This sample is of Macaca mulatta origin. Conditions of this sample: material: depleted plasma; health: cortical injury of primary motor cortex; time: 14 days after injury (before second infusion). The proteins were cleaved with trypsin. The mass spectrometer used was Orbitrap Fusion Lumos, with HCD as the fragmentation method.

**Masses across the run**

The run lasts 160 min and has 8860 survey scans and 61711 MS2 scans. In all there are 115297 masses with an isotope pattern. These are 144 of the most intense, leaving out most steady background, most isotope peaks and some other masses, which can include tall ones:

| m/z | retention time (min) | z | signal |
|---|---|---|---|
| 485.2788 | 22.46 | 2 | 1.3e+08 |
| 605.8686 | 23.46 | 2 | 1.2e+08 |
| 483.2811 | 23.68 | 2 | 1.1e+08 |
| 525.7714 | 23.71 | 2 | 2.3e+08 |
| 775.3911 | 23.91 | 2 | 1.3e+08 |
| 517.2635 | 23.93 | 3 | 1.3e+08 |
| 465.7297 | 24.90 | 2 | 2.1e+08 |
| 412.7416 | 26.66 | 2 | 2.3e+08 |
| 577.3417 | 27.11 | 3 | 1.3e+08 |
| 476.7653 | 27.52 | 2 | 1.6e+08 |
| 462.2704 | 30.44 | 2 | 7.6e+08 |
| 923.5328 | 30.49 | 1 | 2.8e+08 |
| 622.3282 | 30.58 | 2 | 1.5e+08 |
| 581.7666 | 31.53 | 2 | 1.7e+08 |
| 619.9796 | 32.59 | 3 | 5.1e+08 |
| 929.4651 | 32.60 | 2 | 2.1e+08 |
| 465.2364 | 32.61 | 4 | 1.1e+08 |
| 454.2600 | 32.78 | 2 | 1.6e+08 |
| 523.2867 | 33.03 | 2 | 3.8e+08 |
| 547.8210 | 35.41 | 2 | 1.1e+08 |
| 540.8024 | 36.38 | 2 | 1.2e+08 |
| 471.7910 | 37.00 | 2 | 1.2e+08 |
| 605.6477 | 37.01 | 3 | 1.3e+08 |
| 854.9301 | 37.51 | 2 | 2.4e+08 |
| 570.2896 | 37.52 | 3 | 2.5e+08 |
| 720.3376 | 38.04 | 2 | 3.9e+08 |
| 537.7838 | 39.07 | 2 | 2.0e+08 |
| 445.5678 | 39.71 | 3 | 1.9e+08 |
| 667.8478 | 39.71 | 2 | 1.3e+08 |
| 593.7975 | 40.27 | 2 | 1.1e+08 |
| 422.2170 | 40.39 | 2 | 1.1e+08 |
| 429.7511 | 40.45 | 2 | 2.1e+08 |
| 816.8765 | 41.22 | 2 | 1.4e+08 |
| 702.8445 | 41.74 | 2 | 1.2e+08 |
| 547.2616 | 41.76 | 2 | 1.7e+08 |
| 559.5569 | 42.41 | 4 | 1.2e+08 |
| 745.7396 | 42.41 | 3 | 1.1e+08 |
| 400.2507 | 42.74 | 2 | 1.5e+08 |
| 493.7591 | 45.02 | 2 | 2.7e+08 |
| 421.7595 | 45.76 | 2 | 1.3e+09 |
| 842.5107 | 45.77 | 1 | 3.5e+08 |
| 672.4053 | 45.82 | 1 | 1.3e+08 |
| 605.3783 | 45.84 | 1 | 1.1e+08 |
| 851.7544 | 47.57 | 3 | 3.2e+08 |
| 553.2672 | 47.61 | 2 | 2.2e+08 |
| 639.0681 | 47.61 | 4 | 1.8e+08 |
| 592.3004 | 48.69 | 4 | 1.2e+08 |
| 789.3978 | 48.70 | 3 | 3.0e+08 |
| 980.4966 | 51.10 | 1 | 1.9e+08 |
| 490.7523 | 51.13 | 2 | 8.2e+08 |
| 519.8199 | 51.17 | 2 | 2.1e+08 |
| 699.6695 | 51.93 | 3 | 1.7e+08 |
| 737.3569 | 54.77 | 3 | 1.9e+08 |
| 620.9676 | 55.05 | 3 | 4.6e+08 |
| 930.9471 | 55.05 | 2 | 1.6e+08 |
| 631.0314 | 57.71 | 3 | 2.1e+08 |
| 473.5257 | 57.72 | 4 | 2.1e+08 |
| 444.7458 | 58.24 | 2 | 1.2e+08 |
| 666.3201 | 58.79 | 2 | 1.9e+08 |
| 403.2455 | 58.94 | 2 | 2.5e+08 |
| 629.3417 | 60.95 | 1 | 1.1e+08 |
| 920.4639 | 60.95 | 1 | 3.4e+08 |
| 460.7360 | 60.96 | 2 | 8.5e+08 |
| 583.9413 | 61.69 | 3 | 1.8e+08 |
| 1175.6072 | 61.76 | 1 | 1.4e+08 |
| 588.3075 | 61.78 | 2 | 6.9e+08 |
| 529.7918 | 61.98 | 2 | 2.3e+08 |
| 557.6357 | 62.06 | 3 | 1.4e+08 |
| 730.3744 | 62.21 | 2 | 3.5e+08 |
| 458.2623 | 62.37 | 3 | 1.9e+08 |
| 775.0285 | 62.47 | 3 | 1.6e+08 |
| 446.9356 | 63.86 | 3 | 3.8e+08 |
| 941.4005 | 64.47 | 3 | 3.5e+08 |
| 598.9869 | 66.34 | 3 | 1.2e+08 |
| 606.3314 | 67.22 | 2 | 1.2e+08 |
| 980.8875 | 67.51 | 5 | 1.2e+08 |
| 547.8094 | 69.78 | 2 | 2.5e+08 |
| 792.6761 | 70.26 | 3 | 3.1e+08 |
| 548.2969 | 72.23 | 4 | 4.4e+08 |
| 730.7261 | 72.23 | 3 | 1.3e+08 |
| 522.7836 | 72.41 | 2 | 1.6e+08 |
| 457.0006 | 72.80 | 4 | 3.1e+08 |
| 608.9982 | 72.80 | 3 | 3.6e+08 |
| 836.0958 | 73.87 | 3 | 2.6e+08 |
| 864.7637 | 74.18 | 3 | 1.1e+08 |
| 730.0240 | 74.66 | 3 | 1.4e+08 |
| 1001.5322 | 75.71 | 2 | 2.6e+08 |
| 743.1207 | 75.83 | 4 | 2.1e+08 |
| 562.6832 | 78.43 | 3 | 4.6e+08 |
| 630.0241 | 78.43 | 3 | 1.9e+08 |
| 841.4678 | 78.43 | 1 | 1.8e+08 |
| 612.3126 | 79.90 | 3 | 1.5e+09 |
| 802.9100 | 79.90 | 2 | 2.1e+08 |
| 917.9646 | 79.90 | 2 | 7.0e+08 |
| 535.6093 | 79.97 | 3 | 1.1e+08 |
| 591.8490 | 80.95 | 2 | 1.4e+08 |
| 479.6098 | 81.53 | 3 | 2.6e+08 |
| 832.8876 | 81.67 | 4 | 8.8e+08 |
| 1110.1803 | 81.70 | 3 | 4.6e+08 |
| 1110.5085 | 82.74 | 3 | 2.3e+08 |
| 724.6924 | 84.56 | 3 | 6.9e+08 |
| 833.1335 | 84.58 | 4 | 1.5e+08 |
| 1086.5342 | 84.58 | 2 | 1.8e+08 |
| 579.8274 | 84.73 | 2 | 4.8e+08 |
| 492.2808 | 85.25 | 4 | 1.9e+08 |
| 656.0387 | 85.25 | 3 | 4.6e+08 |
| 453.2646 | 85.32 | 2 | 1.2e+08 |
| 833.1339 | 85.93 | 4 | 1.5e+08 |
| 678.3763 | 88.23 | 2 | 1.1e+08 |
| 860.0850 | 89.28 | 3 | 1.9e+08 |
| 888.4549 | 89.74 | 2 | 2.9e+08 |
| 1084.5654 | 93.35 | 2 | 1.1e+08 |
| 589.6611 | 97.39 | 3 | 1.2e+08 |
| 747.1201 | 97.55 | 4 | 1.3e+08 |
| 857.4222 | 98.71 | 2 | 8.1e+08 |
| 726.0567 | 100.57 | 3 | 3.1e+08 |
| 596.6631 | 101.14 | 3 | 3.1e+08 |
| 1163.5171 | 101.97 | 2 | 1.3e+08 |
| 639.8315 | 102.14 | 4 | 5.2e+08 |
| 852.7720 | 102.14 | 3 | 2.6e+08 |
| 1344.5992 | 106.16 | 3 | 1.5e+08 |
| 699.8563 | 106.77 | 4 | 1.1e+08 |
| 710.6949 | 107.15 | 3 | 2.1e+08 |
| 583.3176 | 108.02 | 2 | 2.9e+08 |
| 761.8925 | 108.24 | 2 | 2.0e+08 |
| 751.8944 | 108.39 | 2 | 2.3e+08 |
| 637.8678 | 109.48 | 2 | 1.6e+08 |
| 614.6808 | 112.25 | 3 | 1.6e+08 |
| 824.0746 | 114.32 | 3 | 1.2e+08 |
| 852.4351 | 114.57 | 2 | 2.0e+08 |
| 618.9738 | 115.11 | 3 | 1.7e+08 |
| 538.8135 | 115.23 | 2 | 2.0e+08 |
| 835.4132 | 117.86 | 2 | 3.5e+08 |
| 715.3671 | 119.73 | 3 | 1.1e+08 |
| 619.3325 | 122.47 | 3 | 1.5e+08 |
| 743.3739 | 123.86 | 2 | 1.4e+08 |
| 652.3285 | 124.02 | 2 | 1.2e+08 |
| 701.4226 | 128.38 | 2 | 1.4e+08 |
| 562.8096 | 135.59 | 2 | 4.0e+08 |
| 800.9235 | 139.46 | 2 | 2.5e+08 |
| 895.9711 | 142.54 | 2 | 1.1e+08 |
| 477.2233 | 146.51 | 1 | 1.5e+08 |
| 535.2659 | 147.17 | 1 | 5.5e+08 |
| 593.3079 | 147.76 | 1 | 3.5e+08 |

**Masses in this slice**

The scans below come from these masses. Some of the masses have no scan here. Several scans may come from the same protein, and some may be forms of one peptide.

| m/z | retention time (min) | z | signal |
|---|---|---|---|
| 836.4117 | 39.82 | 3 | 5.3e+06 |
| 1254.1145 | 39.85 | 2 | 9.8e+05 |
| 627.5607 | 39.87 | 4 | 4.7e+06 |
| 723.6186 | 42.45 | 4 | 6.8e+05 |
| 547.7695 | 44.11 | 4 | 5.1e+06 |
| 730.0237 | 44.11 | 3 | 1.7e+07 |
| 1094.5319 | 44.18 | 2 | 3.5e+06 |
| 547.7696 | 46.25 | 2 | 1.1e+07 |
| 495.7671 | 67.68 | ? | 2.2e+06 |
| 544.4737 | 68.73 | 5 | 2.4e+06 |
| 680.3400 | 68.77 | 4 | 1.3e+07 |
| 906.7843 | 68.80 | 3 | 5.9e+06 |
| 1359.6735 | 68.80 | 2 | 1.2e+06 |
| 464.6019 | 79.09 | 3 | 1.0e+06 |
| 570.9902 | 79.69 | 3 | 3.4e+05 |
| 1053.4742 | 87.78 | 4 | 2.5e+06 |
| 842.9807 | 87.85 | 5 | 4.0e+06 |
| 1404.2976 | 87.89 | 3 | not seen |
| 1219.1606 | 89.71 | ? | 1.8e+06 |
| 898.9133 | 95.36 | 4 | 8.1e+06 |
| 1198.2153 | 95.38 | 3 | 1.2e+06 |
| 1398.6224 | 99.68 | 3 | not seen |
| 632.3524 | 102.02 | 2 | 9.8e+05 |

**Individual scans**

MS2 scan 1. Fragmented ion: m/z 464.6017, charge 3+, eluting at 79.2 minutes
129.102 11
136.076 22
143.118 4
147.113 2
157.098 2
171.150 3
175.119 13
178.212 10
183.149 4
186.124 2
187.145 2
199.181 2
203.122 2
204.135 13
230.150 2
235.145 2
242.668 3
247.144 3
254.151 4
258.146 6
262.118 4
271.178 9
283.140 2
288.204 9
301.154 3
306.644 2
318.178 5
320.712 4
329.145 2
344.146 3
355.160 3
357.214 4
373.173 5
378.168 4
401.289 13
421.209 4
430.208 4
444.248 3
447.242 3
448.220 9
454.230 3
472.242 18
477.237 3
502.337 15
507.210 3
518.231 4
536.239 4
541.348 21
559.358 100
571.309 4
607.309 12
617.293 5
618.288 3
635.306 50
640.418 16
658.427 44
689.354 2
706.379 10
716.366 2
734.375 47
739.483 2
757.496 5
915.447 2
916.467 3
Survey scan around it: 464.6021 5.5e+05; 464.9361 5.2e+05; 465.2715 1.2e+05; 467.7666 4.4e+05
Rank 1: KEDVYVVGTILR
Certainty: 0.99
Also possible: none
Explained peaks: 129.102 (int(VG-CO)); 136.076 (imm. Y); 157.098 (int(VG)); 175.119 (y(1)); 230.150 (a(2)); 242.668 (y(4)-H2O^2); 258.146 (b(2)); 271.178 (y(2)-NH3); 288.204 (y(2)); 320.712 (y(6)-H2O^2); 344.146 (int(EDV)); 355.160 (b(3)-H2O); 357.214 (int(VVGT)); 373.173 (b(3)); 378.168 (int(DVY)); 401.289 (y(3)); 444.248 (a(4)); 454.230 (b(4)-H2O); 472.242 (b(4)); 477.237 (int(DVYV)); 502.337 (y(4)); 507.210 (int(EDVY)); 541.348 (y(5)-H2O); 559.358 (y(5)); 607.309 (a(5)); 617.293 (b(5)-H2O); 635.306 (b(5)); 640.418 (y(6)-H2O); 658.427 (y(6)); 706.379 (a(6)); 716.366 (b(6)-H2O); 734.375 (b(6)); 739.483 (y(7)-H2O); 757.496 (y(7))

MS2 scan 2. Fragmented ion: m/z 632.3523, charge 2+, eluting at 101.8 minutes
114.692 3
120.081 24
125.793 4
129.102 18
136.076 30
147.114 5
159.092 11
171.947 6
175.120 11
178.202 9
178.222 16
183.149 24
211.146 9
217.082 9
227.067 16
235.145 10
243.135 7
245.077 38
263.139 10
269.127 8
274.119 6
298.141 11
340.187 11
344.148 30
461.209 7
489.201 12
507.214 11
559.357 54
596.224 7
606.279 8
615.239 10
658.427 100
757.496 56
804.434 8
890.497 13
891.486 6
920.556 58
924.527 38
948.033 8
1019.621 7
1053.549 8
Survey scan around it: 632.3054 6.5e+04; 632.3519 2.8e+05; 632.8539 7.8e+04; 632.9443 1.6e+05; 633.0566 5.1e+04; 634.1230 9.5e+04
Against scan 1, the neutral mass is about 128.09 Da lighter. Recurring here: scan 1's y(1), y(5), y(6) and y(7). Shifted by that mass: scan 1's b(3) to 245.077 (b(2) here), b(4) to 344.148 (b(3) here), b(5) to 507.214 (b(4) here), b(6) to 606.279 (b(5) here).
Rank 1: EDVYVVGTILR
Certainty: 0.99
Also possible: none
Explained peaks: 136.076 (imm. Y); 175.120 (y(1)); 217.082 (a(2)); 227.067 (b(2)-H2O); 235.145 (int(VY-CO)); 245.077 (b(2)); 263.139 (int(VY)); 344.148 (b(3)); 489.201 (b(4)-H2O); 507.214 (b(4)); 559.357 (y(5)); 606.279 (b(5)); 658.427 (y(6)); 757.496 (y(7)); 920.556 (y(8)); 1019.621 (y(9))

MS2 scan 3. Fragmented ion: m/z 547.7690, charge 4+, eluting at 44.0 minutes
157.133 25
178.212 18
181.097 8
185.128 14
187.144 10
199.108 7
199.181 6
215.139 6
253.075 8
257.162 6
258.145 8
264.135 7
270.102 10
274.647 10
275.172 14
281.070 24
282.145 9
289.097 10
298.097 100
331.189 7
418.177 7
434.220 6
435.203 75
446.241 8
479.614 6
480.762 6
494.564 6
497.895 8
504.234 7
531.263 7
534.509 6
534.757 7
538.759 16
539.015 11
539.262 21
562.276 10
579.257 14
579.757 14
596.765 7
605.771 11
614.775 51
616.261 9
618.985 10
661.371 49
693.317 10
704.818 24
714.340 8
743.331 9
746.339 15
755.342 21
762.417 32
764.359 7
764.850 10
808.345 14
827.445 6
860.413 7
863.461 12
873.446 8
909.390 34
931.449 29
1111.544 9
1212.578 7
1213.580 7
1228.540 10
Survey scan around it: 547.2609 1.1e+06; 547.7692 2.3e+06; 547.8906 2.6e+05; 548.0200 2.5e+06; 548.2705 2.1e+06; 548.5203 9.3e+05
Rank 1: C(cam)HPGYKPTTDAPTTLIC(cam)QK
Certainty: 0.99
Also possible: none
Explained peaks: 181.097 (int(PT-H2O)); 187.144 (int(TL-CO)); 199.108 (int(PT)); 215.139 (int(TL)); 257.162 (y(2)-H2O); 258.145 (y(2)-NH3); 270.102 (a(2)); 274.647 (y(4)^2); 275.172 (y(2)); 289.097 (int(C(cam)Q)); 298.097 (b(2)); 331.189 (y(5)^2); 418.177 (y(3)-NH3); 435.203 (y(3)); 446.241 (int(PGYK)); 480.762 (y(8)^2); 531.263 (y(4)-NH3); 579.257 (b(10)^2); 579.757 (b(10)^2 13C); 605.771 (b(11)-H2O^2); 614.775 (b(11)^2); 661.371 (y(5)); 704.818 (b(13)-H2O^2); 743.331 (b(6)); 755.342 (b(14)-H2O^2); 762.417 (y(6)); 863.461 (y(7)); 1228.540 (b(11))

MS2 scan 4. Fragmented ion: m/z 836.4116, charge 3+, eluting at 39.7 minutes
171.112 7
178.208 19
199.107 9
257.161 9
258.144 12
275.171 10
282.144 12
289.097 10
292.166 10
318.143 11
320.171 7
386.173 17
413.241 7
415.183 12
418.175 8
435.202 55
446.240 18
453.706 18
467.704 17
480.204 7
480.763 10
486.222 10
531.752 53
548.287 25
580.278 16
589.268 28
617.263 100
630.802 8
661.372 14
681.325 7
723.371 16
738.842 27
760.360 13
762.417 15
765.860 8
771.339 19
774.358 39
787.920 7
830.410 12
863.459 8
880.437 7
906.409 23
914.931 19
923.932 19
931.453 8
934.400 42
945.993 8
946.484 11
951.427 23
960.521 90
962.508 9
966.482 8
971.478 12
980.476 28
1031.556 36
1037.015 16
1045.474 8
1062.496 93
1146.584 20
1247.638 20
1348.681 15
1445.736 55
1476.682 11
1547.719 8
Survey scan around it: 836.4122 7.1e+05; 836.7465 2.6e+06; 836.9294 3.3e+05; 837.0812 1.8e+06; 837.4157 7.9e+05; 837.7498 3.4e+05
Against scan 3, this peptide measures about 319.17 Da heavier. The peaks in common include that scan's y(2), y(3), y(5), y(6) and y(8)^2. Moved by the same mass, divided by the ion's charge: scan 3's b(2) to 617.263 (b(4) here), b(6) to 1062.496 (b(8) here), b(10)^2 to 738.842 (b(12)^2 here), b(11) to 1547.719 (b(13) here), b(11)^2 to 774.358 (b(13)^2 here).
Rank 1: YRC(cam)HPGYKPTTDAPTTLIC(cam)QK
Certainty: 0.99
Also possible: none
Explained peaks: 171.112 (int(PT-CO)); 199.107 (int(PT)); 257.161 (y(2)-H2O); 258.144 (y(2)-NH3); 275.171 (y(2)); 289.097 (int(C(cam)Q)); 292.166 (int(YK)); 318.143 (int(PGY)); 320.171 (b(2)); 386.173 (b(6)^2); 413.241 (int(PTTL)); 415.183 (int(PTTD)); 418.175 (y(3)-NH3); 435.202 (y(3)); 446.240 (int(PGYK)); 467.704 (b(7)^2); 480.204 (b(3)); 480.763 (y(8)^2); 486.222 (int(PTTDA)); 531.752 (b(8)^2); 548.287 (y(4)); 580.278 (b(9)^2); 589.268 (a(4)); 617.263 (b(4)); 630.802 (b(10)^2); 661.372 (y(5)); 681.325 (b(11)^2); 723.371 (y(13)^2); 738.842 (b(12)^2); 762.417 (y(6)); 771.339 (b(6)); 774.358 (b(13)^2); 830.410 (precursor-H2O^3); 906.409 (a(7)); 914.931 (b(16)-H2O^2); 923.932 (b(16)^2); 934.400 (b(7)); 945.993 (y(17)^2); 960.521 (y(8)); 971.478 (b(17)-H2O^2); 980.476 (b(17)^2); 1031.556 (y(9)); 1037.015 (b(18)^2); 1045.474 (b(8)-NH3); 1062.496 (b(8)); 1146.584 (y(10)); 1247.638 (y(11)); 1348.681 (y(12)); 1445.736 (y(13)); 1476.682 (b(12)); 1547.719 (b(13))

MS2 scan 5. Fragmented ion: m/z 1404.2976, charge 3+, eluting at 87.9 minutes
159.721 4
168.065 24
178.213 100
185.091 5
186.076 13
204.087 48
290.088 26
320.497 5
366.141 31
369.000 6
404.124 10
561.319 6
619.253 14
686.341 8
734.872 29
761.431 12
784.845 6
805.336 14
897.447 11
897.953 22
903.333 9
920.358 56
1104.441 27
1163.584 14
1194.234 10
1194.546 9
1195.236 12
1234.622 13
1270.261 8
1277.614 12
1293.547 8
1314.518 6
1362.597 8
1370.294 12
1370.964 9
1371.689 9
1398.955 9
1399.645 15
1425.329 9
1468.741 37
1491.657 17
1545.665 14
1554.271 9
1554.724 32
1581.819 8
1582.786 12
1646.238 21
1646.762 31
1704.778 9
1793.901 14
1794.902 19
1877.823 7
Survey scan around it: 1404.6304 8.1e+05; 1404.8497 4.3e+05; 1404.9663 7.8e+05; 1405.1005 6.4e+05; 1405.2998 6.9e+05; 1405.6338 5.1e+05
Rank 1: C(cam)GADSKWDPSPPAC(cam)EPSSC(cam)TNLPDIPHASWETYPRPK
Certainty: 0.90
Also possible: none
Explained peaks: 404.124 (b(4)); 619.253 (b(6)); 686.341 (y(11)^2); 734.872 (y(12)^2); 761.431 (y(6)); 805.336 (b(7)); 897.447 (y(15)^2); 897.953 (y(15)^2 13C); 903.333 (b(8)-NH3); 920.358 (b(8)); 1104.441 (b(10)); 1163.584 (y(9)); 1234.622 (y(10)); 1371.689 (y(11)); 1468.741 (y(12)); 1581.819 (y(13)); 1793.901 (y(15)); 1794.902 (y(15) 13C)

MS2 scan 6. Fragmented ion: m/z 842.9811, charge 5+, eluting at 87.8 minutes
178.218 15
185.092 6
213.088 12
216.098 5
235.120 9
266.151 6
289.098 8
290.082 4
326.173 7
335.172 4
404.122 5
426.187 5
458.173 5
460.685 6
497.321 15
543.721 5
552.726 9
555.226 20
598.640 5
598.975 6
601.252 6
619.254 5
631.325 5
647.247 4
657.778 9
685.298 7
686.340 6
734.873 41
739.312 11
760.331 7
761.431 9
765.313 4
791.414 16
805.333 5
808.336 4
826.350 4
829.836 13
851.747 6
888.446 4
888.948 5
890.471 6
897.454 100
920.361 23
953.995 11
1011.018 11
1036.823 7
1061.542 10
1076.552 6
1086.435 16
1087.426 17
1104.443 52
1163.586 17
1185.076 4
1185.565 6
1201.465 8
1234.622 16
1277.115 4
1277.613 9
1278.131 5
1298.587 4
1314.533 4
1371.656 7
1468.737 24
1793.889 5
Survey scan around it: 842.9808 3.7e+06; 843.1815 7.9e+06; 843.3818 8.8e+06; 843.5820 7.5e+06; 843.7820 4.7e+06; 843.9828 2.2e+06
Same neutral mass as scan 5, in a different charge state and at about the same time. Recurring here: scan 5's y(6), y(9), y(10), y(11)^2, y(12), y(12)^2, y(15) and y(15)^2.
Rank 1: C(cam)GADSKWDPSPPAC(cam)EPSSC(cam)TNLPDIPHASWETYPRPK
Certainty: 0.99
Also possible: none
Explained peaks: 185.092 (int(PS)); 213.088 (int(DP)); 216.098 (int(TN)); 235.120 (int(PH)); 266.151 (int(PPA)); 289.098 (b(3)); 290.082 (int(C(cam)E)); 326.173 (int(LPD)); 404.122 (b(4)); 458.173 (int(PAC(cam)E)); 460.685 (b(8)^2); 497.321 (y(4)); 543.721 (b(10)-H2O^2); 552.726 (b(10)^2); 555.226 (int(PPAC(cam)E)); 598.640 (y(15)^3); 598.975 (y(15)^3 13C); 601.252 (b(11)^2); 619.254 (b(6)); 631.325 (int(PDIPHA)); 647.247 (int(PSSC(cam)TN)); 685.298 (b(13)^2); 686.340 (y(11)^2); 734.873 (y(12)^2); 761.431 (y(6)); 765.313 (b(14)^2); 791.414 (y(13)^2); 805.333 (b(7)); 829.836 (b(15)^2); 851.747 (y(22)^3); 888.446 (y(15)-H2O^2); 888.948 (y(15)-NH3^2); 890.471 (y(7)); 897.454 (y(15)^2); 920.361 (b(8)); 953.995 (y(16)^2); 1011.018 (y(17)^2); 1061.542 (y(18)^2); 1076.552 (y(8)); 1086.435 (b(10)-H2O); 1087.426 (b(10)-NH3); 1104.443 (b(10)); 1163.586 (y(9)); 1185.076 (y(20)^2); 1234.622 (y(10)); 1277.115 (y(22)^2); 1277.613 (y(22)^2 13C); 1468.737 (y(12)); 1793.889 (y(15))

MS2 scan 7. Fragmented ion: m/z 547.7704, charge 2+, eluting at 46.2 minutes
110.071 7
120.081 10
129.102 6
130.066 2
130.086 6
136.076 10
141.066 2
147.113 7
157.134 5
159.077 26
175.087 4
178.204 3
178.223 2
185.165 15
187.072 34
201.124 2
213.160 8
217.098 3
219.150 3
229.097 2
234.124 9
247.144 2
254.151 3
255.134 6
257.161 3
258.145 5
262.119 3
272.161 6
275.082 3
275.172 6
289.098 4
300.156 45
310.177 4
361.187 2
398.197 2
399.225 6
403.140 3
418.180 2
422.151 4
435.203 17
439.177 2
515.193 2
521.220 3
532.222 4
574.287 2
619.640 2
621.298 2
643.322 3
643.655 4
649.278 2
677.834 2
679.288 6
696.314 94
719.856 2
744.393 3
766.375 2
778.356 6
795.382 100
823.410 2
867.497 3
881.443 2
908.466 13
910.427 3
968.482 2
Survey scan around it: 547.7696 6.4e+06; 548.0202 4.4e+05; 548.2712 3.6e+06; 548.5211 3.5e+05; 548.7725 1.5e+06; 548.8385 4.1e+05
Rank 1: DAIVFNC(cam)QK
Certainty: 0.99
Also possible: none
Explained peaks: 120.081 (imm. F); 129.102 (y(1)-H2O); 130.086 (y(1)-NH3); 147.113 (y(1)); 159.077 (a(2)); 185.165 (int(IV-CO)); 187.072 (b(2)); 213.160 (int(IV)); 219.150 (int(VF-CO)); 234.124 (int(FN-CO)); 247.144 (int(VF)); 257.161 (y(2)-H2O); 258.145 (y(2)-NH3); 262.119 (int(FN)); 272.161 (a(3)); 275.082 (int(NC(cam))); 275.172 (y(2)); 289.098 (int(C(cam)Q)); 300.156 (b(3)); 361.187 (int(VFN)); 398.197 (y(6)^2); 399.225 (b(4)); 403.140 (int(NC(cam)Q)); 418.180 (y(3)-NH3); 422.151 (int(FNC(cam))); 435.203 (y(3)); 521.220 (int(VFNC(cam))); 532.222 (y(4)-NH3); 679.288 (y(5)-NH3); 696.314 (y(5)); 778.356 (y(6)-NH3); 795.382 (y(6)); 908.466 (y(7))

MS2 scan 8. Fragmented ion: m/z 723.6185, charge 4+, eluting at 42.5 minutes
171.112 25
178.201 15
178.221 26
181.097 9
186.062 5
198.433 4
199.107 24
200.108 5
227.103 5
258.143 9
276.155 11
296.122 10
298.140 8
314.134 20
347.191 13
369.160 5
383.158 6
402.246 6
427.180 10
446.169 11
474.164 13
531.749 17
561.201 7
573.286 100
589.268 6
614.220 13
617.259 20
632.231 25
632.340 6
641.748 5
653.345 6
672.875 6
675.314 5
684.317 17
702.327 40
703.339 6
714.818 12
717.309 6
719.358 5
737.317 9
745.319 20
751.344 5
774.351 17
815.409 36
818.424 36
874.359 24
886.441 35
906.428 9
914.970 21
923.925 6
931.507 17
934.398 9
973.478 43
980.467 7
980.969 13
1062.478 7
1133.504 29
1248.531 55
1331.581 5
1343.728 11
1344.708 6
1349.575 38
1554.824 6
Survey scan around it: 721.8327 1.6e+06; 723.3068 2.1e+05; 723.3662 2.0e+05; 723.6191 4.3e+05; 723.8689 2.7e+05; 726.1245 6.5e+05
Rank 1: YRC(cam)HPGYKPTTDAPTTLIC(cam)QKNLR picked at isotope +1
Certainty: 0.90
Also possible: none
Explained peaks: 402.246 (y(3)); 531.749 (b(8)^2); 617.259 (b(4)); 774.351 (b(13)^2); 818.424 (y(6)); 914.970 (y(16)^2); 923.925 (b(16)^2); 931.507 (y(7)); 934.398 (b(7)); 980.467 (b(17)^2); 980.969 (b(17)^2 13C); 1062.478 (b(8)); 1343.728 (y(11))

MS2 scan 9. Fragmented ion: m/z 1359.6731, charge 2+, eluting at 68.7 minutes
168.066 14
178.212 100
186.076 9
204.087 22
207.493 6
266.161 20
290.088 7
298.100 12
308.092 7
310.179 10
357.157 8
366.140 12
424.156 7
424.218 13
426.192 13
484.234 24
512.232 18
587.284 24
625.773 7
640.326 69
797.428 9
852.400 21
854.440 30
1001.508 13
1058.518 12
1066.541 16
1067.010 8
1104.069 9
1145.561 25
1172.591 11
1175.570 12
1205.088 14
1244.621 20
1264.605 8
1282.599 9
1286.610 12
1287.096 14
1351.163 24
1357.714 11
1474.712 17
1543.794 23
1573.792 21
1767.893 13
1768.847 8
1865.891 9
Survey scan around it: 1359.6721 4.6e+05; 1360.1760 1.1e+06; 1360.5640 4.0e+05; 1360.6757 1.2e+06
Rank 1: ITC(cam)HKPDVSHGEIVSGFGPIYNYK
Certainty: 0.99
Also possible: none
Explained peaks: 266.161 (int(HK)); 310.179 (y(2)); 357.157 (b(3)-H2O); 424.218 (y(3)); 426.192 (int(C(cam)HK)); 484.234 (a(4)); 512.232 (b(4)); 587.284 (y(4)); 640.326 (b(5)); 797.428 (y(6)); 852.400 (b(7)); 854.440 (y(7)); 1001.508 (y(8)); 1058.518 (y(9)); 1066.541 (b(20)^2); 1104.069 (y(20)^2); 1145.561 (y(10)); 1172.591 (y(21)^2); 1175.570 (b(10)); 1205.088 (b(22)^2); 1244.621 (y(11)); 1286.610 (b(23)^2); 1351.163 (precursor-NH3^2); 1357.714 (y(12)); 1474.712 (b(13)); 1543.794 (y(14)); 1573.792 (b(14)); 1767.893 (y(16))

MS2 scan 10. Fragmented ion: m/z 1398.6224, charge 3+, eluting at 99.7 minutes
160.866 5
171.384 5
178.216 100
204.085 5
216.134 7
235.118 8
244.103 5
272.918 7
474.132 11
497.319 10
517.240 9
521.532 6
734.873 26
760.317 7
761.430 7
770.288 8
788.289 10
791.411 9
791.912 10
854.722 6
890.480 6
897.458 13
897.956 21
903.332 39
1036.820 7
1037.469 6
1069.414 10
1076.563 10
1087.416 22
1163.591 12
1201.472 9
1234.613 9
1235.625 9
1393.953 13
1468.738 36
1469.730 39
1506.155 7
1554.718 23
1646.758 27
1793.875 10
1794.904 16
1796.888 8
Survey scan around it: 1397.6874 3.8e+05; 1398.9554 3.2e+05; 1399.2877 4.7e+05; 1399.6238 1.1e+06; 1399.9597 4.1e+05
Rank 1: C(pyrocam)GADSKWDPSPPAC(cam)EPSSC(cam)TNLPDIPHASWETYPRPK
Certainty: 0.35
Also possible: none
Explained peaks: 216.134 (int(SK)); 235.118 (int(PH)); 474.132 (b(5)); 497.319 (y(4)); 517.240 (int(DSKW)); 734.873 (y(12)^2); 761.430 (y(6)); 770.288 (b(7)-H2O); 788.289 (b(7)); 791.411 (y(13)^2); 791.912 (y(13)^2 13C); 890.480 (y(7)); 897.458 (y(15)^2); 897.956 (y(15)^2 13C); 903.332 (b(8)); 1069.414 (b(10)-H2O); 1076.563 (y(8)); 1087.416 (b(10)); 1163.591 (y(9)); 1234.613 (y(10)); 1235.625 (y(10) 13C); 1468.738 (y(12)); 1469.730 (y(12) 13C); 1793.875 (y(15))

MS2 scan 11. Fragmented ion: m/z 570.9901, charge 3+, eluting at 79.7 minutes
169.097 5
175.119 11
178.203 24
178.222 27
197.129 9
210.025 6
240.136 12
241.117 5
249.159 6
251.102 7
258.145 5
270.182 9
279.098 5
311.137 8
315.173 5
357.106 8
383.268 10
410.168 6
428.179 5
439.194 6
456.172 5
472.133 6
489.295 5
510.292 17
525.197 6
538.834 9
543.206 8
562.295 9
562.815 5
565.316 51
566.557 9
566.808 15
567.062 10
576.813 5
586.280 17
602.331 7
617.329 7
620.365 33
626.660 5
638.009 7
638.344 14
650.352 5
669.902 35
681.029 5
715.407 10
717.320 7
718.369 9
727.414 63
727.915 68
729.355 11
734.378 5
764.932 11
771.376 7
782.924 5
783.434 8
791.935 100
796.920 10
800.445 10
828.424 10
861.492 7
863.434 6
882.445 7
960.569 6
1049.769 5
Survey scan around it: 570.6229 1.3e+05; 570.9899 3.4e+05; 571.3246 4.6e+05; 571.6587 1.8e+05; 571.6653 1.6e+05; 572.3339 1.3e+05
Relative to scan 1, the neutral mass is about 319.17 Da heavier. Recurring here: that scan's b(2), b(6) and y(1).
Rank 1: KEDVYVVGTILRYR
Certainty: 0.99
Also possible: none
Explained peaks: 175.119 (y(1)); 240.136 (b(2)-H2O); 241.117 (b(2)-NH3); 258.145 (b(2)); 489.295 (y(8)^2); 538.834 (y(9)^2); 565.316 (precursor-NH3^3); 620.365 (y(10)^2); 669.902 (y(11)^2); 727.414 (y(12)^2); 727.915 (y(12)^2 13C); 734.378 (b(6)); 782.924 (y(13)-H2O^2); 791.935 (y(13)^2); 861.492 (y(7)-NH3); 960.569 (y(8)-NH3)

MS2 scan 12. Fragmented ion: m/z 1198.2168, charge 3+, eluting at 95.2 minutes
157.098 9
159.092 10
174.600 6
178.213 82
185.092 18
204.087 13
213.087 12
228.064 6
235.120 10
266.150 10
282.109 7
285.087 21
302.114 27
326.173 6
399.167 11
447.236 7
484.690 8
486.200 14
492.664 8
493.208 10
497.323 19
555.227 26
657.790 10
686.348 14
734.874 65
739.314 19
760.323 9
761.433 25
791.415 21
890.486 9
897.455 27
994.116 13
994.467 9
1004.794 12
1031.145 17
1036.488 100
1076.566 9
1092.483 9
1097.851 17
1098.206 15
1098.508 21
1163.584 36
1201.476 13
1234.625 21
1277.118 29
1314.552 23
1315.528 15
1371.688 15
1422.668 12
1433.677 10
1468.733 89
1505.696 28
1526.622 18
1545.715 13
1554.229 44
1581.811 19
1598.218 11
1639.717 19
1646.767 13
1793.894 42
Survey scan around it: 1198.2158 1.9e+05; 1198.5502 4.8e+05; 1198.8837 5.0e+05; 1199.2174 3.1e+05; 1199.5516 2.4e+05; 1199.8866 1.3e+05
Against scan 6, the neutral mass is about 618.24 Da lighter. Shared peaks include scan 6's y(10), y(11)^2, y(12), y(12)^2, y(13)^2, y(15), y(15)^2 and y(22)^2. Shifted by that mass: that scan's b(8) to 302.114 (b(2) here), b(10) to 486.200 (b(4) here).
Rank 1: WDPSPPAC(cam)EPSSC(cam)TNLPDIPHASWETYPRPK
Certainty: 0.99
Also possible: none
Explained peaks: 157.098 (int(PS-CO)); 159.092 (imm. W); 185.092 (int(PS)); 213.087 (int(DP)); 235.120 (int(PH)); 266.150 (int(PPA)); 302.114 (b(2)); 326.173 (int(LPD)); 399.167 (b(3)); 486.200 (b(4)); 497.323 (y(4)); 555.227 (int(PPAC(cam)E)); 686.348 (y(11)^2); 734.874 (y(12)^2); 761.433 (y(6)); 791.415 (y(13)^2); 890.486 (y(7)); 897.455 (y(15)^2); 1076.566 (y(8)); 1097.851 (y(29)^3); 1163.584 (y(9)); 1234.625 (y(10)); 1277.118 (y(22)^2); 1371.688 (y(11)); 1468.733 (y(12)); 1505.696 (y(26)^2); 1545.715 (y(27)-NH3^2); 1554.229 (y(27)^2); 1581.811 (y(13)); 1793.894 (y(15))

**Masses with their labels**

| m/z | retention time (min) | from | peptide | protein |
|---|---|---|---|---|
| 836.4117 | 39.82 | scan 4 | YRC(cam)HPGYKPTTDAPTTLIC(cam)QK | C4b-binding protein alpha chain (G7MEQ0) |
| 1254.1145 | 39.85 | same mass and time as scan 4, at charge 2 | YRC(cam)HPGYKPTTDAPTTLIC(cam)QK | C4b-binding protein alpha chain (G7MEQ0) |
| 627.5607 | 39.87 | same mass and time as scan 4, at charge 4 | YRC(cam)HPGYKPTTDAPTTLIC(cam)QK | C4b-binding protein alpha chain (G7MEQ0) |
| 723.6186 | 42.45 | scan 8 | YRC(cam)HPGYKPTTDAPTTLIC(cam)QKNLR picked at isotope +1 | C4b-binding protein alpha chain (G7MEQ0) |
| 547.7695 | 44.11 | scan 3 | C(cam)HPGYKPTTDAPTTLIC(cam)QK | C4b-binding protein alpha chain (G7MEQ0) |
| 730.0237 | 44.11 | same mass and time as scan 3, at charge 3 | C(cam)HPGYKPTTDAPTTLIC(cam)QK | C4b-binding protein alpha chain (G7MEQ0) |
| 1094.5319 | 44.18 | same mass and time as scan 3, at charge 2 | C(cam)HPGYKPTTDAPTTLIC(cam)QK | C4b-binding protein alpha chain (G7MEQ0) |
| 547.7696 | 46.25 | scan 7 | DAIVFNC(cam)QK | C4b-binding protein alpha chain (G7MEQ0) |
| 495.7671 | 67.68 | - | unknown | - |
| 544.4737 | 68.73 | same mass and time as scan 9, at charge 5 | ITC(cam)HKPDVSHGEIVSGFGPIYNYK | C4b-binding protein alpha chain (G7MEQ0) |
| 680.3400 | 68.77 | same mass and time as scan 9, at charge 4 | ITC(cam)HKPDVSHGEIVSGFGPIYNYK | C4b-binding protein alpha chain (G7MEQ0) |
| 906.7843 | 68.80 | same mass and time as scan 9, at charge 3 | ITC(cam)HKPDVSHGEIVSGFGPIYNYK | C4b-binding protein alpha chain (G7MEQ0) |
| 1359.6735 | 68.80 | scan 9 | ITC(cam)HKPDVSHGEIVSGFGPIYNYK | C4b-binding protein alpha chain (G7MEQ0) |
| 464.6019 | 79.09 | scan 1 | KEDVYVVGTILR | C4b-binding protein alpha chain (G7MEQ0) |
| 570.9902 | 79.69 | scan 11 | KEDVYVVGTILRYR | C4b-binding protein alpha chain (G7MEQ0) |
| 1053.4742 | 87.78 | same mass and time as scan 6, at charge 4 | C(cam)GADSKWDPSPPAC(cam)EPSSC(cam)TNLPDIPHASWETYPRPK | C4b-binding protein alpha chain (G7MEQ0) |
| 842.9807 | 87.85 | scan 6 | C(cam)GADSKWDPSPPAC(cam)EPSSC(cam)TNLPDIPHASWETYPRPK | C4b-binding protein alpha chain (G7MEQ0) |
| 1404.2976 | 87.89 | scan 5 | C(cam)GADSKWDPSPPAC(cam)EPSSC(cam)TNLPDIPHASWETYPRPK | C4b-binding protein alpha chain (G7MEQ0) |
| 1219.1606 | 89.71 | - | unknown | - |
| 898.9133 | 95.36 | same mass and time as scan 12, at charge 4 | WDPSPPAC(cam)EPSSC(cam)TNLPDIPHASWETYPRPK | C4b-binding protein alpha chain (G7MEQ0) |
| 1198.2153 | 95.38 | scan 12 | WDPSPPAC(cam)EPSSC(cam)TNLPDIPHASWETYPRPK | C4b-binding protein alpha chain (G7MEQ0) |
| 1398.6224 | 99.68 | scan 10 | C(pyrocam)GADSKWDPSPPAC(cam)EPSSC(cam)TNLPDIPHASWETYPRPK (only a guess) | C4b-binding protein alpha chain (G7MEQ0), if the peptide is right |
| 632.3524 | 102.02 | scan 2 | EDVYVVGTILR | C4b-binding protein alpha chain (G7MEQ0) |

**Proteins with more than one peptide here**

- Scans 1, 2, 3, 4, 5, 6, 7, 8, 9, 11 and 12: 10 peptides of C4b-binding protein alpha chain (EGK_01711, G7MEQ0). These scans cover residues 310-342 and 354-426 of its 670 residues. Scan 10 may belong here too.